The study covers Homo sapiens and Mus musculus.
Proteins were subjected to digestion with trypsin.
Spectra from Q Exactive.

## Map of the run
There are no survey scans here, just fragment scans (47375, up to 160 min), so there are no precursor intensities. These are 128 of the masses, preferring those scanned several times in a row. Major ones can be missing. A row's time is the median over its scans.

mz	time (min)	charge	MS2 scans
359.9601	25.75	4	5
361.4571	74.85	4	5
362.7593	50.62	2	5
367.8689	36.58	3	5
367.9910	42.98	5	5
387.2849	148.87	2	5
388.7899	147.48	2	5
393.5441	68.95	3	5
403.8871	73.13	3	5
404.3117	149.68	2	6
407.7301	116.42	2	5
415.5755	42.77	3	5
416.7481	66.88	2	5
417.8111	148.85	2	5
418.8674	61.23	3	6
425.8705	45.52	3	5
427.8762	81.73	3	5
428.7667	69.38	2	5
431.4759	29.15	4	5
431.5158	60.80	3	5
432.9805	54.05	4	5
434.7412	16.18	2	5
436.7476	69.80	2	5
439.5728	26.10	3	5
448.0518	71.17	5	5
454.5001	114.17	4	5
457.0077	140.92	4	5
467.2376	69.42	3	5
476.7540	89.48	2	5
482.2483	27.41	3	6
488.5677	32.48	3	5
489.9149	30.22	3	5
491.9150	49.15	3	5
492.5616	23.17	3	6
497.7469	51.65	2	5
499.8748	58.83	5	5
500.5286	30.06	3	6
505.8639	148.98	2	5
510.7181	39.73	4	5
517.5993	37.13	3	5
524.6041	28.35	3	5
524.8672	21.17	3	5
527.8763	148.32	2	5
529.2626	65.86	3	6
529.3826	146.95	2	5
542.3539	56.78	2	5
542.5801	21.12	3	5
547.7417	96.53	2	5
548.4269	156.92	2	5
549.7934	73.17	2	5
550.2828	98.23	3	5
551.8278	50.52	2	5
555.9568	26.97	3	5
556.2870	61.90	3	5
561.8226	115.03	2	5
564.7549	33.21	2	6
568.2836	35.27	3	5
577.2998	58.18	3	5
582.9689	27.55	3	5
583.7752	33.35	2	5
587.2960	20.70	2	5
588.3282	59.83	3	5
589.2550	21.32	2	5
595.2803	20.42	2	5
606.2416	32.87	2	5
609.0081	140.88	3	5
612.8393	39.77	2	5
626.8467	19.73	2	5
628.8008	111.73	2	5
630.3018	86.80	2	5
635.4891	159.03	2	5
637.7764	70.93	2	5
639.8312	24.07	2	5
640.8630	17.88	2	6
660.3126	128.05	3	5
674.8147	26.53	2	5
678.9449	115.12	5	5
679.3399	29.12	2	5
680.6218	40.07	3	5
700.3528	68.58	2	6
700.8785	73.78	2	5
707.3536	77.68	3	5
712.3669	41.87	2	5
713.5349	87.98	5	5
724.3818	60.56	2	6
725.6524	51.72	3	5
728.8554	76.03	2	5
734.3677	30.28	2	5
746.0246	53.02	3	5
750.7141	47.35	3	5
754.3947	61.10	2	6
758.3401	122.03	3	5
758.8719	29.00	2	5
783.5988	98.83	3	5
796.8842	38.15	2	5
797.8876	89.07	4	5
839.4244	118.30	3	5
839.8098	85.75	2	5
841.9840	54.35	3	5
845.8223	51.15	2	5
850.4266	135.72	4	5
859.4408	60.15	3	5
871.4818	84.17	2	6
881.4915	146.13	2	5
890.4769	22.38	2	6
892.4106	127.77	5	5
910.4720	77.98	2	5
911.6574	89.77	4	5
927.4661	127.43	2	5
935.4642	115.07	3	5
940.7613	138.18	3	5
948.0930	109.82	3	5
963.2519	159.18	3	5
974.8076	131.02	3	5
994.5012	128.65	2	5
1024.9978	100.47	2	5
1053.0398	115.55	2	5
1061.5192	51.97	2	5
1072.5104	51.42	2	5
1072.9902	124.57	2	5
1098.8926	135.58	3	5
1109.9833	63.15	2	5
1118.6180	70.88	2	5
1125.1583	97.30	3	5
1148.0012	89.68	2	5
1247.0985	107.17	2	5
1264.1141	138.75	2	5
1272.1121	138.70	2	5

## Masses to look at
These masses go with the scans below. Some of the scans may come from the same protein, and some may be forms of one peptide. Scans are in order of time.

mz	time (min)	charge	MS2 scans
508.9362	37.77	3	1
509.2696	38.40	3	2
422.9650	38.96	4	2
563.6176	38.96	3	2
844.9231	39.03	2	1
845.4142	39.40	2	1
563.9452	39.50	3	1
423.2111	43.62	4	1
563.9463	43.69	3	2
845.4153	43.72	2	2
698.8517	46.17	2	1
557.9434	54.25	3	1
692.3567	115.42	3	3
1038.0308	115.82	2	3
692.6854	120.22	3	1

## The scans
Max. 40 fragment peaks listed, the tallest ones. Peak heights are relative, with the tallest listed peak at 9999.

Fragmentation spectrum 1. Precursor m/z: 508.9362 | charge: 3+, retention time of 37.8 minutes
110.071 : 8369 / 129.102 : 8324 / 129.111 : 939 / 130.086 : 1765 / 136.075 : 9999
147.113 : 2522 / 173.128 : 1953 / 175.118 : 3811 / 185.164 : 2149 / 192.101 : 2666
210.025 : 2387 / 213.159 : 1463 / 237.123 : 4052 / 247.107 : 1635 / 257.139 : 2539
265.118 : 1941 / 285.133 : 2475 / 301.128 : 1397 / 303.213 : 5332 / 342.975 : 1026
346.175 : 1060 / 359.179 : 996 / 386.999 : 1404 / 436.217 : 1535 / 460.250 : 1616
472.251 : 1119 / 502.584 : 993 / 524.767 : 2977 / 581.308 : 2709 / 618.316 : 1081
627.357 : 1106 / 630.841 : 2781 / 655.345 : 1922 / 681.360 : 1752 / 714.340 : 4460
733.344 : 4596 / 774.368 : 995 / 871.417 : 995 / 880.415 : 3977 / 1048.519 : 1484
Peak labels: y1-H2O 129.102, y1-NH3 130.086, Imm-Y 136.075, y1 147.113, a2 237.123, b2-H2O 247.107, b2 265.118, b3-H2O 346.175, b8^2+ 460.250, y9^2+ 524.767, y10^2+ 581.308, y11^2+ 630.841, y12^2+ 681.360, b7-NH3 774.368, y9 1048.519
Matches:
1. YTVLAENKSDEKK (99%)

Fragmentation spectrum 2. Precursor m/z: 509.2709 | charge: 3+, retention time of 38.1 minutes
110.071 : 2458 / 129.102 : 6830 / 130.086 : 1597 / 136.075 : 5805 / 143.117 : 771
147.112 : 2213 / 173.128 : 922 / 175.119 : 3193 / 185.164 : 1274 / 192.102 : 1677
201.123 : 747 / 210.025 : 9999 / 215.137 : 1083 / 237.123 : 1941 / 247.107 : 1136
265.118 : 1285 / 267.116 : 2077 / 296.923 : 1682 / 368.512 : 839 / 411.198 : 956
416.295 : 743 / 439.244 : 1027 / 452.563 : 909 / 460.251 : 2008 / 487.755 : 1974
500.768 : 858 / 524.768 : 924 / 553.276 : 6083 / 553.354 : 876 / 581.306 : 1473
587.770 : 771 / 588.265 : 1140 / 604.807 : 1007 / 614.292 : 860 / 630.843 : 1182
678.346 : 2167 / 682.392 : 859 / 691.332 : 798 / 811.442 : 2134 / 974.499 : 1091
Peak labels: y1-H2O 129.102, y1-NH3 130.086, Imm-Y 136.075, y1 147.112, a2 237.123, b2-H2O 247.107, b2 265.118, b8^2+ 460.251, y9^2+ 524.768, y10^2+ 581.306, y11^2+ 630.843
Matches:
1. YTVLAENKSDEKK via the M+1 peak (90%)

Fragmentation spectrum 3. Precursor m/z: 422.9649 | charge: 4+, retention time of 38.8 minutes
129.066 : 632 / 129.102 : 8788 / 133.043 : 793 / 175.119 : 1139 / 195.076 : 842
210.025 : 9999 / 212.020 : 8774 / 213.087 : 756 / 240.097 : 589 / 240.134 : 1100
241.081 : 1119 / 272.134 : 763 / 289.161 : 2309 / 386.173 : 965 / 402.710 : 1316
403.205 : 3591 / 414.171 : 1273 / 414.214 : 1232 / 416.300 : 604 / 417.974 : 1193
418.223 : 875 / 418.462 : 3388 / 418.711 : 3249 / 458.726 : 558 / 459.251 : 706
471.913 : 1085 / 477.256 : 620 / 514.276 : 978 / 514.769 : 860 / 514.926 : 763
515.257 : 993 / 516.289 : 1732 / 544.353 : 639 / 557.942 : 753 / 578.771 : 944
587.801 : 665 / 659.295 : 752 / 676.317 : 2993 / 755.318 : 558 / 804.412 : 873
Peak labels: Imm-C(cam) 133.043, y1 175.119, b2-H2O 240.097, b2-NH3 241.081, y2-NH3 272.134, y2 289.161, y3-NH3 386.173, y6^2+ 402.710, y3 403.205, precursor-H2O^4+ 418.462, precursor-NH3^4+ 418.711, y7^2+ 459.251, y8-NH3^2+ 514.769, y4 516.289, b9-NH3^2+ 578.771, y9^2+ 587.801, y5-NH3 659.295, y5 676.317, b6-NH3 755.318, y6 804.412
Matches:
1. QEEKEQIKC[+57.0215]LNNR (99%)

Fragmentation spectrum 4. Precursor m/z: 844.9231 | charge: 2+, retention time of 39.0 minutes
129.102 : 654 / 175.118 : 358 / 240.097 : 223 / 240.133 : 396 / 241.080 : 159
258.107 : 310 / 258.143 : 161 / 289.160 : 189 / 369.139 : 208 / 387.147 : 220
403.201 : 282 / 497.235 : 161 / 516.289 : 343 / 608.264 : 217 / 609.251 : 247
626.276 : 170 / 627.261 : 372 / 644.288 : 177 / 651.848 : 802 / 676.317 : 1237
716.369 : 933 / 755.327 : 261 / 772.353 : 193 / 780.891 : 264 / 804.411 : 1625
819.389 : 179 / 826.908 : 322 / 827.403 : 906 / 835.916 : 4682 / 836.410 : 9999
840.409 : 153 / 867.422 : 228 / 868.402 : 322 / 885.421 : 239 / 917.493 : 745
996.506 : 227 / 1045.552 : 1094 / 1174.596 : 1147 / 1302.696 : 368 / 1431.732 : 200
The same neutral mass as scan 3, at another charge and at about the same time. Shared peaks include that scan's y1, y2, y3, y4, y5 and y6.
Peak labels: y1 175.118, b2-H2O 240.097, EK-H2O internal 240.133, b2-NH3 241.080, b2 258.107, EK internal 258.143, y2 289.160, b3-H2O 369.139, b3 387.147, y3 403.201, b4-H2O 497.235, y4 516.289, b5-H2O 626.276, b5-NH3 627.261, b5 644.288, y10^2+ 651.848, y5 676.317, y11^2+ 716.369, y12^2+ 780.891, y6 804.411, precursor-H2O^2+ 835.916, precursor-NH3^2+ 836.410, b7-H2O 867.422, b7-NH3 868.402, b7 885.421, y7 917.493, y8 1045.552, y9 1174.596, y10 1302.696, y11 1431.732
Matches:
1. QEEKEQIKC[+57.0215]LNNR (99%)

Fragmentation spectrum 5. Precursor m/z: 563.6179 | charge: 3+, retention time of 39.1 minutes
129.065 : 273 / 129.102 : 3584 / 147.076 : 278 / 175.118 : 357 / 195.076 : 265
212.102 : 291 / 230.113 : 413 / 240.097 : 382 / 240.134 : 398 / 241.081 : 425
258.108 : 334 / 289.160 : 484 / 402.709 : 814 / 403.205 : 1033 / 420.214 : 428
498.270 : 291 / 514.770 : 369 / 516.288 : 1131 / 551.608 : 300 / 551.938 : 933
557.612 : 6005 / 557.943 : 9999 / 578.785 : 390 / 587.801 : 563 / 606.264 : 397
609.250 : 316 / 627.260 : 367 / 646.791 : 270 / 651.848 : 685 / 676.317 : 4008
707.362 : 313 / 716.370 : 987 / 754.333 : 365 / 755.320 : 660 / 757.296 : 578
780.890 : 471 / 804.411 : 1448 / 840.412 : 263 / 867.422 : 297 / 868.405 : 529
The same neutral mass as scan 4, at another charge and at about the same time. The peaks in common include scan 4's y2, y3, y4, y5, y6, y10^2+, y11^2+ and y12^2+.
Peak labels: y1 175.118, a2 230.113, b2-H2O 240.097, b2-NH3 241.081, b2 258.108, y2 289.160, y6^2+ 402.709, y3 403.205, y8-NH3^2+ 514.770, y4 516.288, precursor-H2O^3+ 557.612, precursor-NH3^3+ 557.943, y9^2+ 587.801, b5-NH3 627.260, y10^2+ 651.848, y5 676.317, y11-H2O^2+ 707.362, y11^2+ 716.370, b6-H2O 754.333, b6-NH3 755.320, y12^2+ 780.890, y6 804.411, b7-H2O 867.422, b7-NH3 868.405
Matches:
1. QEEKEQIKC[+57.0215]LNNR (99%)

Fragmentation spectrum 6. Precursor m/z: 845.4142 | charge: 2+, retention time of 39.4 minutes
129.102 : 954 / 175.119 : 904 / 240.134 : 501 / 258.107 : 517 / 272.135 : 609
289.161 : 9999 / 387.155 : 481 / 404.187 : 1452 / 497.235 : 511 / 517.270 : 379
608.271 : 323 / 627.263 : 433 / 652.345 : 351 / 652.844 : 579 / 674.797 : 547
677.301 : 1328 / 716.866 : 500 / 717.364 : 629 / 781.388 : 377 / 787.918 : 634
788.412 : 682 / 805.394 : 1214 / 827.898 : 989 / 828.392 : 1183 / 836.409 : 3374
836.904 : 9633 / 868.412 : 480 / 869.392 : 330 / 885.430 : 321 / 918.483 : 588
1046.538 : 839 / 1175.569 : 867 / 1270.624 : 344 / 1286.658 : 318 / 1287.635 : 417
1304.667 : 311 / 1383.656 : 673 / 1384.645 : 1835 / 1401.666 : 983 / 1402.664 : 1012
Relative to scan 5, this peptide measures about 0.98 Da heavier. The peaks in common include that scan's b2, y1 and y2. Shifted by that mass, divided by the ion's charge: that scan's y3 to 404.187, y4 to 517.270, y5 to 677.301, y6 to 805.394, y10^2+ to 652.345.
Peak labels: y1 175.119, b2 258.107, y2-NH3 272.135, y2 289.161, b3 387.155, y3 404.187, b4-H2O 497.235, y4 517.270, b5-NH3 627.263, y10^2+ 652.345, y5 677.301, y11^2+ 716.866, y11^2+ isotope 717.364, y12^2+ 781.388, y6 805.394, precursor-H2O^2+ 836.409, precursor-NH3^2+ 836.904, b7-NH3 868.412, b7 885.430, y7 918.483, y8 1046.538, y9 1175.569, b10 1286.658, b11-H2O 1383.656, b11-NH3 1384.645, b11 1401.666, b11 isotope 1402.664
Matches:
1. QEEKEQIKC[+57.0215]LN[+0.9840]NR (99%)

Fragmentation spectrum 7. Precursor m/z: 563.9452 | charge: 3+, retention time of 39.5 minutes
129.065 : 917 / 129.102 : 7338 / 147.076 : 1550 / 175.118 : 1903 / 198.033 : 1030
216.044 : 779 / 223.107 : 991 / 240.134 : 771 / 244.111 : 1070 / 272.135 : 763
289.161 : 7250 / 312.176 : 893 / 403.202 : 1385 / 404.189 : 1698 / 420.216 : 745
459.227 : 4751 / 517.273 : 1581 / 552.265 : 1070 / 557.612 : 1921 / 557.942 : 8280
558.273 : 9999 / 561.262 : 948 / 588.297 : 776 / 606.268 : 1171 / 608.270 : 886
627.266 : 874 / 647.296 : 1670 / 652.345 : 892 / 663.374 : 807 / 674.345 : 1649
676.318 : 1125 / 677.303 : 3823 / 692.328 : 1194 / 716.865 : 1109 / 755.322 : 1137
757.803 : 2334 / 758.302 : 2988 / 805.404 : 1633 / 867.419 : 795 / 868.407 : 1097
Same neutral mass as scan 6, at another charge and at about the same time. Shared peaks include scan 6's y1, y2, y3, y4, y5, y6, y10^2+ and y11^2+.
Peak labels: y1 175.118, y2-NH3 272.135, y2 289.161, y6^2+ 403.202, y3 404.189, y4 517.273, precursor-H2O^3+ 557.942, precursor-NH3^3+ 558.273, y9^2+ 588.297, b5-NH3 627.266, y10^2+ 652.345, y5 677.303, b11-H2O^2+ 692.328, y11^2+ 716.865, b6-NH3 755.322, y6 805.404, b7-H2O 867.419, b7-NH3 868.407
Matches:
1. QEEKEQIKC[+57.0215]LN[+0.9840]NR (99%)

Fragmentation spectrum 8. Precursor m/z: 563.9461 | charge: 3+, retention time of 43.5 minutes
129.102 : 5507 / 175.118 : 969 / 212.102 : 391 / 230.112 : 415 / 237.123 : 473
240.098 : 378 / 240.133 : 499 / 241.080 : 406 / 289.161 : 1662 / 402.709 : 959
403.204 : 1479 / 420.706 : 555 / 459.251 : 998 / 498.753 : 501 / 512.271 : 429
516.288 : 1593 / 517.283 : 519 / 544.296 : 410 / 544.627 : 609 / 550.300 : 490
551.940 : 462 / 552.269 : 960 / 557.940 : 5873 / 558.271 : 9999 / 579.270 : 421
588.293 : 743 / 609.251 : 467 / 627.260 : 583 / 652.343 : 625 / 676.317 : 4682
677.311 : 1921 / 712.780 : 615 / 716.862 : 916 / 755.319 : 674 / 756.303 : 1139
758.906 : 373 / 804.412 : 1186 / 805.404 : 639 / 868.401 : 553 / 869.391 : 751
The same neutral mass as scan 6, in a different charge state, but 4 min later. A modification may sit on another residue here, which would move the fragments between the two sites. The peaks in common include that scan's y1, y2, y10^2+ and y11^2+.
Peak labels: y1 175.118, a2 230.112, b2-H2O 240.098, b2-NH3 241.080, y2 289.161, y6^2+ 402.709, y3 403.204, y7^2+ 459.251, b8-H2O^2+ 498.753, y4 516.288, precursor-H2O^3+ 557.940, precursor-NH3^3+ 558.271, y9^2+ 588.293, b5-NH3 627.260, y10^2+ 652.343, y5 676.317, y11^2+ 716.862, b6-H2O 755.319, b6-NH3 756.303, y6 804.412, b7-H2O 868.401, b7-NH3 869.391
Matches:
1. QEEKEQ[+0.9840]IKC[+57.0215]LNNR (98%)

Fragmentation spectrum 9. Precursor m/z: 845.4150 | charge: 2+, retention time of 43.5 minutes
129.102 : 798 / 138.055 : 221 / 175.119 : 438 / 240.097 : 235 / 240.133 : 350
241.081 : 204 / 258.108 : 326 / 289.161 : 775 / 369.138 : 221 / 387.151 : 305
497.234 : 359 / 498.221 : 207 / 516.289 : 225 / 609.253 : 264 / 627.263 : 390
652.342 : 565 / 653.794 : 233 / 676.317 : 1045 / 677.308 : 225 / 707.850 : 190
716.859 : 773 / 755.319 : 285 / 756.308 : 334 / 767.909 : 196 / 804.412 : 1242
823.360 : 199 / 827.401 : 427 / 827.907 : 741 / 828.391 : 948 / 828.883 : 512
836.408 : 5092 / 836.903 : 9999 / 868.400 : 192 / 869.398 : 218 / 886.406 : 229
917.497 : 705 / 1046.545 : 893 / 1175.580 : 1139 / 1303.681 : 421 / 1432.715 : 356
Same neutral mass as scan 8, at another charge and at about the same time. Recurring here: that scan's y1, y2, y4, y5, y6, y10^2+ and y11^2+.
Peak labels: y1 175.119, b2-H2O 240.097, b2-NH3 241.081, b2 258.108, y2 289.161, b3-H2O 369.138, b3 387.151, b4-H2O 497.234, b4-NH3 498.221, y4 516.289, b5-NH3 627.263, y10^2+ 652.342, y5 676.317, y11-H2O^2+ 707.850, y11^2+ 716.859, b6-H2O 755.319, b6-NH3 756.308, y6 804.412, precursor-H2O^2+ 836.408, precursor-NH3^2+ 836.903, b7-H2O 868.400, b7-NH3 869.398, b7 886.406, y7 917.497, y8 1046.545, y9 1175.580, y10 1303.681, y11 1432.715
Matches:
1. QEEKEQ[+0.9840]IKC[+57.0215]LNNR (99%)

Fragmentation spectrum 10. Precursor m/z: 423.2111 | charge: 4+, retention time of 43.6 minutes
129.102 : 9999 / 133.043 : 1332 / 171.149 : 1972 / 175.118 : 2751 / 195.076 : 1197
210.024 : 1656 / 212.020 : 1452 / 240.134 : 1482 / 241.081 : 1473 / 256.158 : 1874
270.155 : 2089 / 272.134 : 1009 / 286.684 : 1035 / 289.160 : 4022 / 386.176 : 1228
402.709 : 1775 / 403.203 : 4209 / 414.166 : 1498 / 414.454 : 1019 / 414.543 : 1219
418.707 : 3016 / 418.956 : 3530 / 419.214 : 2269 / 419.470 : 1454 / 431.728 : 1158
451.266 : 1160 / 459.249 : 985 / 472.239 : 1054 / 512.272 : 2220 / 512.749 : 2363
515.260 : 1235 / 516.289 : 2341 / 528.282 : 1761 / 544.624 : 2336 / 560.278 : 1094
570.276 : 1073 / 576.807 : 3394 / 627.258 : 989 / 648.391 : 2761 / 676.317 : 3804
Same neutral mass as scan 9, in a different charge state and at about the same time. A modification may sit on another residue here, which would move the fragments between the two sites. The peaks in common include that scan's y1, y2, y4 and y5.
Peak labels: Imm-C(cam) 133.043, y1 175.118, b2-H2O 241.081, y2-NH3 272.134, y2 289.160, y3-NH3 386.176, y6^2+ 402.709, y3 403.203, precursor-H2O^4+ 418.707, precursor-NH3^4+ 418.956, y7^2+ 459.249, y4 516.289, b5-H2O 627.258, y5 676.317
Matches:
1. Q[+0.9840]EEKEQIKC[+57.0215]LNNR (55%)
2. QEEKEQ[+0.9840]IKC[+57.0215]LNNR (40%)
The site of the modification is ambiguous.

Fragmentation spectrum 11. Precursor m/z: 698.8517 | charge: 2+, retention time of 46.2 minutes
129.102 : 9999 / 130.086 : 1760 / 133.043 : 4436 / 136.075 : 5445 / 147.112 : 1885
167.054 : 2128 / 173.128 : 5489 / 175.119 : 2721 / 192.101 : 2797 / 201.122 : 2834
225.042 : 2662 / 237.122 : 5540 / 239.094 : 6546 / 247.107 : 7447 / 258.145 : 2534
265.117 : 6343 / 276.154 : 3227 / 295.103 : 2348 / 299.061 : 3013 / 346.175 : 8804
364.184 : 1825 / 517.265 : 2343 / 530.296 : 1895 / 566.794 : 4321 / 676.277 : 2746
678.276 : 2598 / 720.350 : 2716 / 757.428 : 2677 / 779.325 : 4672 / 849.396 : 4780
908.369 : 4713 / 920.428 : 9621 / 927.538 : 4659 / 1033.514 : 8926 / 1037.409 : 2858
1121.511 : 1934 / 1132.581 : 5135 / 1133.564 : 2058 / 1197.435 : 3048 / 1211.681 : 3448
Compared with scan 1, the neutral mass is about 128.10 Da lighter. Recurring here: scan 1's b2 and y1. Shifted by that mass, divided by the ion's charge: scan 1's y9 to 920.428 (y8 here), y10^2+ to 517.265 (y9^2+ here), y11^2+ to 566.794 (y10^2+ here).
Peak labels: y1-H2O 129.102, y1-NH3 130.086, Imm-Y 136.075, y1 147.112, TV-CO internal 173.128, TV internal 201.122, a2 237.122, b2-H2O 247.107, y2-H2O 258.145, b2 265.117, y2 276.154, b3-H2O 346.175, b3 364.184, y9^2+ 517.265, b5-H2O 530.296, y10^2+ 566.794, y6 720.350, y7 849.396, y8 920.428, y9 1033.514, y10 1132.581
Matches:
1. YTVLAENKSDEK (99%)

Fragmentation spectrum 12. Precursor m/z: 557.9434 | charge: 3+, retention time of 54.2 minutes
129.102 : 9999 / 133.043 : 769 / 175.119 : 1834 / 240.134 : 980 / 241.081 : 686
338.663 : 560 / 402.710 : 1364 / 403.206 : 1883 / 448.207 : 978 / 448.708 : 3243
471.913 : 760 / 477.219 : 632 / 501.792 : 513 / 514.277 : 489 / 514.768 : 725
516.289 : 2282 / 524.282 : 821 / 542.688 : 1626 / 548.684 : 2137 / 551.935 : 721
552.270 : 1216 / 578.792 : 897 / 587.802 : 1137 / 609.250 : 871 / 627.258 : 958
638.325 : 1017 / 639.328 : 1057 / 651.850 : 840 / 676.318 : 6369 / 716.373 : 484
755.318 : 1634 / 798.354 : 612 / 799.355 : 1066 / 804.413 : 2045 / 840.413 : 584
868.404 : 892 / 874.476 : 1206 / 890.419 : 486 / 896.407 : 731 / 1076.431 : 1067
Relative to scan 3, this peptide measures about 17.02 Da lighter. Recurring here: that scan's y1, y3, y4, y5, y6, y6^2+ and y9^2+.
Peak labels: Imm-C(cam) 133.043, y1 175.119, b2 241.081, y5^2+ 338.663, y6^2+ 402.710, y3 403.206, y8-NH3^2+ 514.768, y4 516.289, precursor-H2O^3+ 551.935, precursor-NH3^3+ 552.270, y9-H2O^2+ 578.792, y9^2+ 587.802, b5-H2O 609.250, b5 627.258, y10^2+ 651.850, y5 676.318, y11^2+ 716.373, b6 755.318, y6 804.413, a7 840.413, b7 868.404
Matches:
1. [-17.0265]-QEEKEQIKC[+57.0215]LNNR (99%)

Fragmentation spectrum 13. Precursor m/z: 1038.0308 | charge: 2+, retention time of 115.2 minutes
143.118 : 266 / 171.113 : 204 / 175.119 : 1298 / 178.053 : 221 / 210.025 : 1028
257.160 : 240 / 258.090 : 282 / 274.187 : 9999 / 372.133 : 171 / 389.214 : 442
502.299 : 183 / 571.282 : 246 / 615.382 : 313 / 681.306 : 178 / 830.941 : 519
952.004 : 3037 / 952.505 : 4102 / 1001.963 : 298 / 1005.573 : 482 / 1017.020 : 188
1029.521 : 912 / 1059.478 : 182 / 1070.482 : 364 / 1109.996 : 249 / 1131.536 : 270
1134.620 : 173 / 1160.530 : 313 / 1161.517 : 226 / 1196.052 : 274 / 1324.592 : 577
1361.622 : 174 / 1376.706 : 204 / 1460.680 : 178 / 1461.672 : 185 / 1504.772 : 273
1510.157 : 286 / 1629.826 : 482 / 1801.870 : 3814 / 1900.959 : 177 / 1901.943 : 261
Peak labels: y1 175.119, y2-NH3 257.160, y2 274.187, y3 389.214, y4 502.299, b5 571.282, y5 615.382, b11^2+ 681.306, y13^2+ 830.941, y15^2+ 952.004, y15^2+ isotope 952.505, y8 1005.573, precursor-NH3^2+ 1029.521, b9 1070.482, y9 1134.620, y11 1376.706, b12 1460.680, b12 isotope 1461.672, y12 1504.772, b15 1801.870
Matches:
1. GDLERQNQEYQVLLDVR (99%)

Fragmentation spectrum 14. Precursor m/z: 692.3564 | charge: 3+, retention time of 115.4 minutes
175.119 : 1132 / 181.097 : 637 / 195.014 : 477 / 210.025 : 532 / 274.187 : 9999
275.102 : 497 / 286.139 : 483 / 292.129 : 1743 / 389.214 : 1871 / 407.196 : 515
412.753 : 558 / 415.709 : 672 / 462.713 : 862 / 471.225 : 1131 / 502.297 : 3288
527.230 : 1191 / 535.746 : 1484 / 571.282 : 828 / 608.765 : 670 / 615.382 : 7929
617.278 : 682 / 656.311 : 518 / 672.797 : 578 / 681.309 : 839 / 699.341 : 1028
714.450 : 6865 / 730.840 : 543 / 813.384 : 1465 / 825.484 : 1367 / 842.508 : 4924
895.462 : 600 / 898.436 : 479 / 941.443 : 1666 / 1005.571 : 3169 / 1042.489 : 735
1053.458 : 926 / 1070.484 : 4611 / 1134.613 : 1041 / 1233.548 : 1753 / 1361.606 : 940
The same neutral mass as scan 13, in a different charge state and at about the same time. The peaks in common include that scan's b11^2+, y1, y2, y3, y4, y5, y8 and y9.
Peak labels: y1 175.119, y2 274.187, b3 286.139, YQ internal 292.129, y3 389.214, b7^2+ 407.196, y7-H2O^2+ 412.753, b8-NH3^2+ 462.713, b8^2+ 471.225, y4 502.297, b9-NH3^2+ 527.230, b9^2+ 535.746, b5 571.282, b10-NH3^2+ 608.765, y5 615.382, b10^2+ 617.278, b11-NH3^2+ 672.797, b11^2+ 681.309, b6 699.341, y6 714.450, b12^2+ 730.840, b7 813.384, y7-NH3 825.484, y7 842.508, y14^2+ 895.462, b8 941.443, y8 1005.571, a9 1042.489, b9-NH3 1053.458, b9 1070.484, y9 1134.613, b10 1233.548, b11 1361.606
Matches:
1. GDLERQNQEYQVLLDVR (99%)

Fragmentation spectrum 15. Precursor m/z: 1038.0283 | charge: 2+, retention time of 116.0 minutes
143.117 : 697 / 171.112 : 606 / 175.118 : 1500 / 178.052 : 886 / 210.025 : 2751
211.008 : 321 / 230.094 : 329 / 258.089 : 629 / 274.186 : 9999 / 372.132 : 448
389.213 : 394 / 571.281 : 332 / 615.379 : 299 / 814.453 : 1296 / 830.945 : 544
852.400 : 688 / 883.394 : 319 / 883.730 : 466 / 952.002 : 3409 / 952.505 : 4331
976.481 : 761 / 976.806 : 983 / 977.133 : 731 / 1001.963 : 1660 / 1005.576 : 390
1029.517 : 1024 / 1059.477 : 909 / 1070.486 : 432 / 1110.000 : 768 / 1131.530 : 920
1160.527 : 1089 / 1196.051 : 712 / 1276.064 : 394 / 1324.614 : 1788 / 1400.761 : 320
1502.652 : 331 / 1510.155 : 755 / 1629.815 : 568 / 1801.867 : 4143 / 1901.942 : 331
Same precursor as scan 13. Shared peaks include scan 13's b15, y1, y2, y3, y5, y8, y13^2+ and y15^2+.
Peak labels: y1 175.118, y2 274.186, y3 389.213, b5 571.281, y5 615.379, y13^2+ 830.945, y15^2+ 952.002, y15^2+ isotope 952.505, y8 1005.576, precursor-NH3^2+ 1029.517, b9 1070.486, b15 1801.867
Matches:
1. GDLERQNQEYQVLLDVR (99%)

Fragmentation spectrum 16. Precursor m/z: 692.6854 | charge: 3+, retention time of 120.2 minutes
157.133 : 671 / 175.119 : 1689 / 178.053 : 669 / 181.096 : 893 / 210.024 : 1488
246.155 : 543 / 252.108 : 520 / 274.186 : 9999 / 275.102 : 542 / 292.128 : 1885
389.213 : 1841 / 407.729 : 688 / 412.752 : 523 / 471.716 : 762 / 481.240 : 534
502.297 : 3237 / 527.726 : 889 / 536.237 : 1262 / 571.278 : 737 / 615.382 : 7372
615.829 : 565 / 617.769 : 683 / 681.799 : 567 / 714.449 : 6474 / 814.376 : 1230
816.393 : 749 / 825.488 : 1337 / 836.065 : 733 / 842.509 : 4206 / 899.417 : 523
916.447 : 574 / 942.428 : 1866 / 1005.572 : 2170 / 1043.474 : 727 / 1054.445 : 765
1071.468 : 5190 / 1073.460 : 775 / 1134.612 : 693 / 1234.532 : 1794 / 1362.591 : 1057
Compared with scan 14, this peptide measures about 0.99 Da heavier. Recurring here: that scan's y2, y3, y4, y5, y6, y7, y8 and y9. Shifted by that mass, divided by the ion's charge: scan 14's b8 to 942.428, b8^2+ to 471.716, b9 to 1071.468, b9^2+ to 536.237, b10 to 1234.532.
Peak labels: y1 175.119, y2 274.186, YQ internal 292.128, y3 389.213, y7-H2O^2+ 412.752, b8^2+ 471.716, y4 502.297, b9-NH3^2+ 527.726, b9^2+ 536.237, b5 571.278, y5 615.382, b10^2+ 617.769, b11^2+ 681.799, y6 714.449, y7-NH3 825.488, y7 842.509, b8 942.428, y8 1005.572, a9 1043.474, b9-NH3 1054.445, b9 1071.468, y9 1134.612, b10 1234.532, b11 1362.591
Matches:
1. GDLERQN[+0.9840]QEYQVLLDVR (80%)
2. GDLERQ[+0.9840]NQEYQVLLDVR (20%)
The site of the modification is ambiguous.

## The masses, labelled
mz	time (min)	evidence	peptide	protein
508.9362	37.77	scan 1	YTVLAENKSDEKK	SFSWAP
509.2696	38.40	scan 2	YTVLAENKSDEKK via the M+1 peak	SFSWAP
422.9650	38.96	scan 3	QEEKEQIKC[+57.0215]LNNR	-
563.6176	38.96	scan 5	QEEKEQIKC[+57.0215]LNNR	-
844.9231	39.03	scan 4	QEEKEQIKC[+57.0215]LNNR	-
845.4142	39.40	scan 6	QEEKEQIKC[+57.0215]LN[+0.9840]NR	-
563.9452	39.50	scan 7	QEEKEQIKC[+57.0215]LN[+0.9840]NR	-
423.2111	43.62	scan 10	Q[+0.9840]EEKEQIKC[+57.0215]LNNR (site uncertain)	-
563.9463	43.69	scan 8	QEEKEQ[+0.9840]IKC[+57.0215]LNNR	-
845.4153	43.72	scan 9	QEEKEQ[+0.9840]IKC[+57.0215]LNNR	-
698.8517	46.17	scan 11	YTVLAENKSDEK	SFSWAP
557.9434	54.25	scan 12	[-17.0265]-QEEKEQIKC[+57.0215]LNNR	-
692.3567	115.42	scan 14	GDLERQNQEYQVLLDVR	-
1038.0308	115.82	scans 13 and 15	GDLERQNQEYQVLLDVR	-
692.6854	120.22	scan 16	GDLERQN[+0.9840]QEYQVLLDVR (site uncertain)	-

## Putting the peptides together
- Scans 1, 2 and 11: 2 peptides of Splicing factor, suppressor of white-apricot homolog (SFSWAP, Q12872, Homo sapiens). These scans cover residues 265-277 of its 951 residues.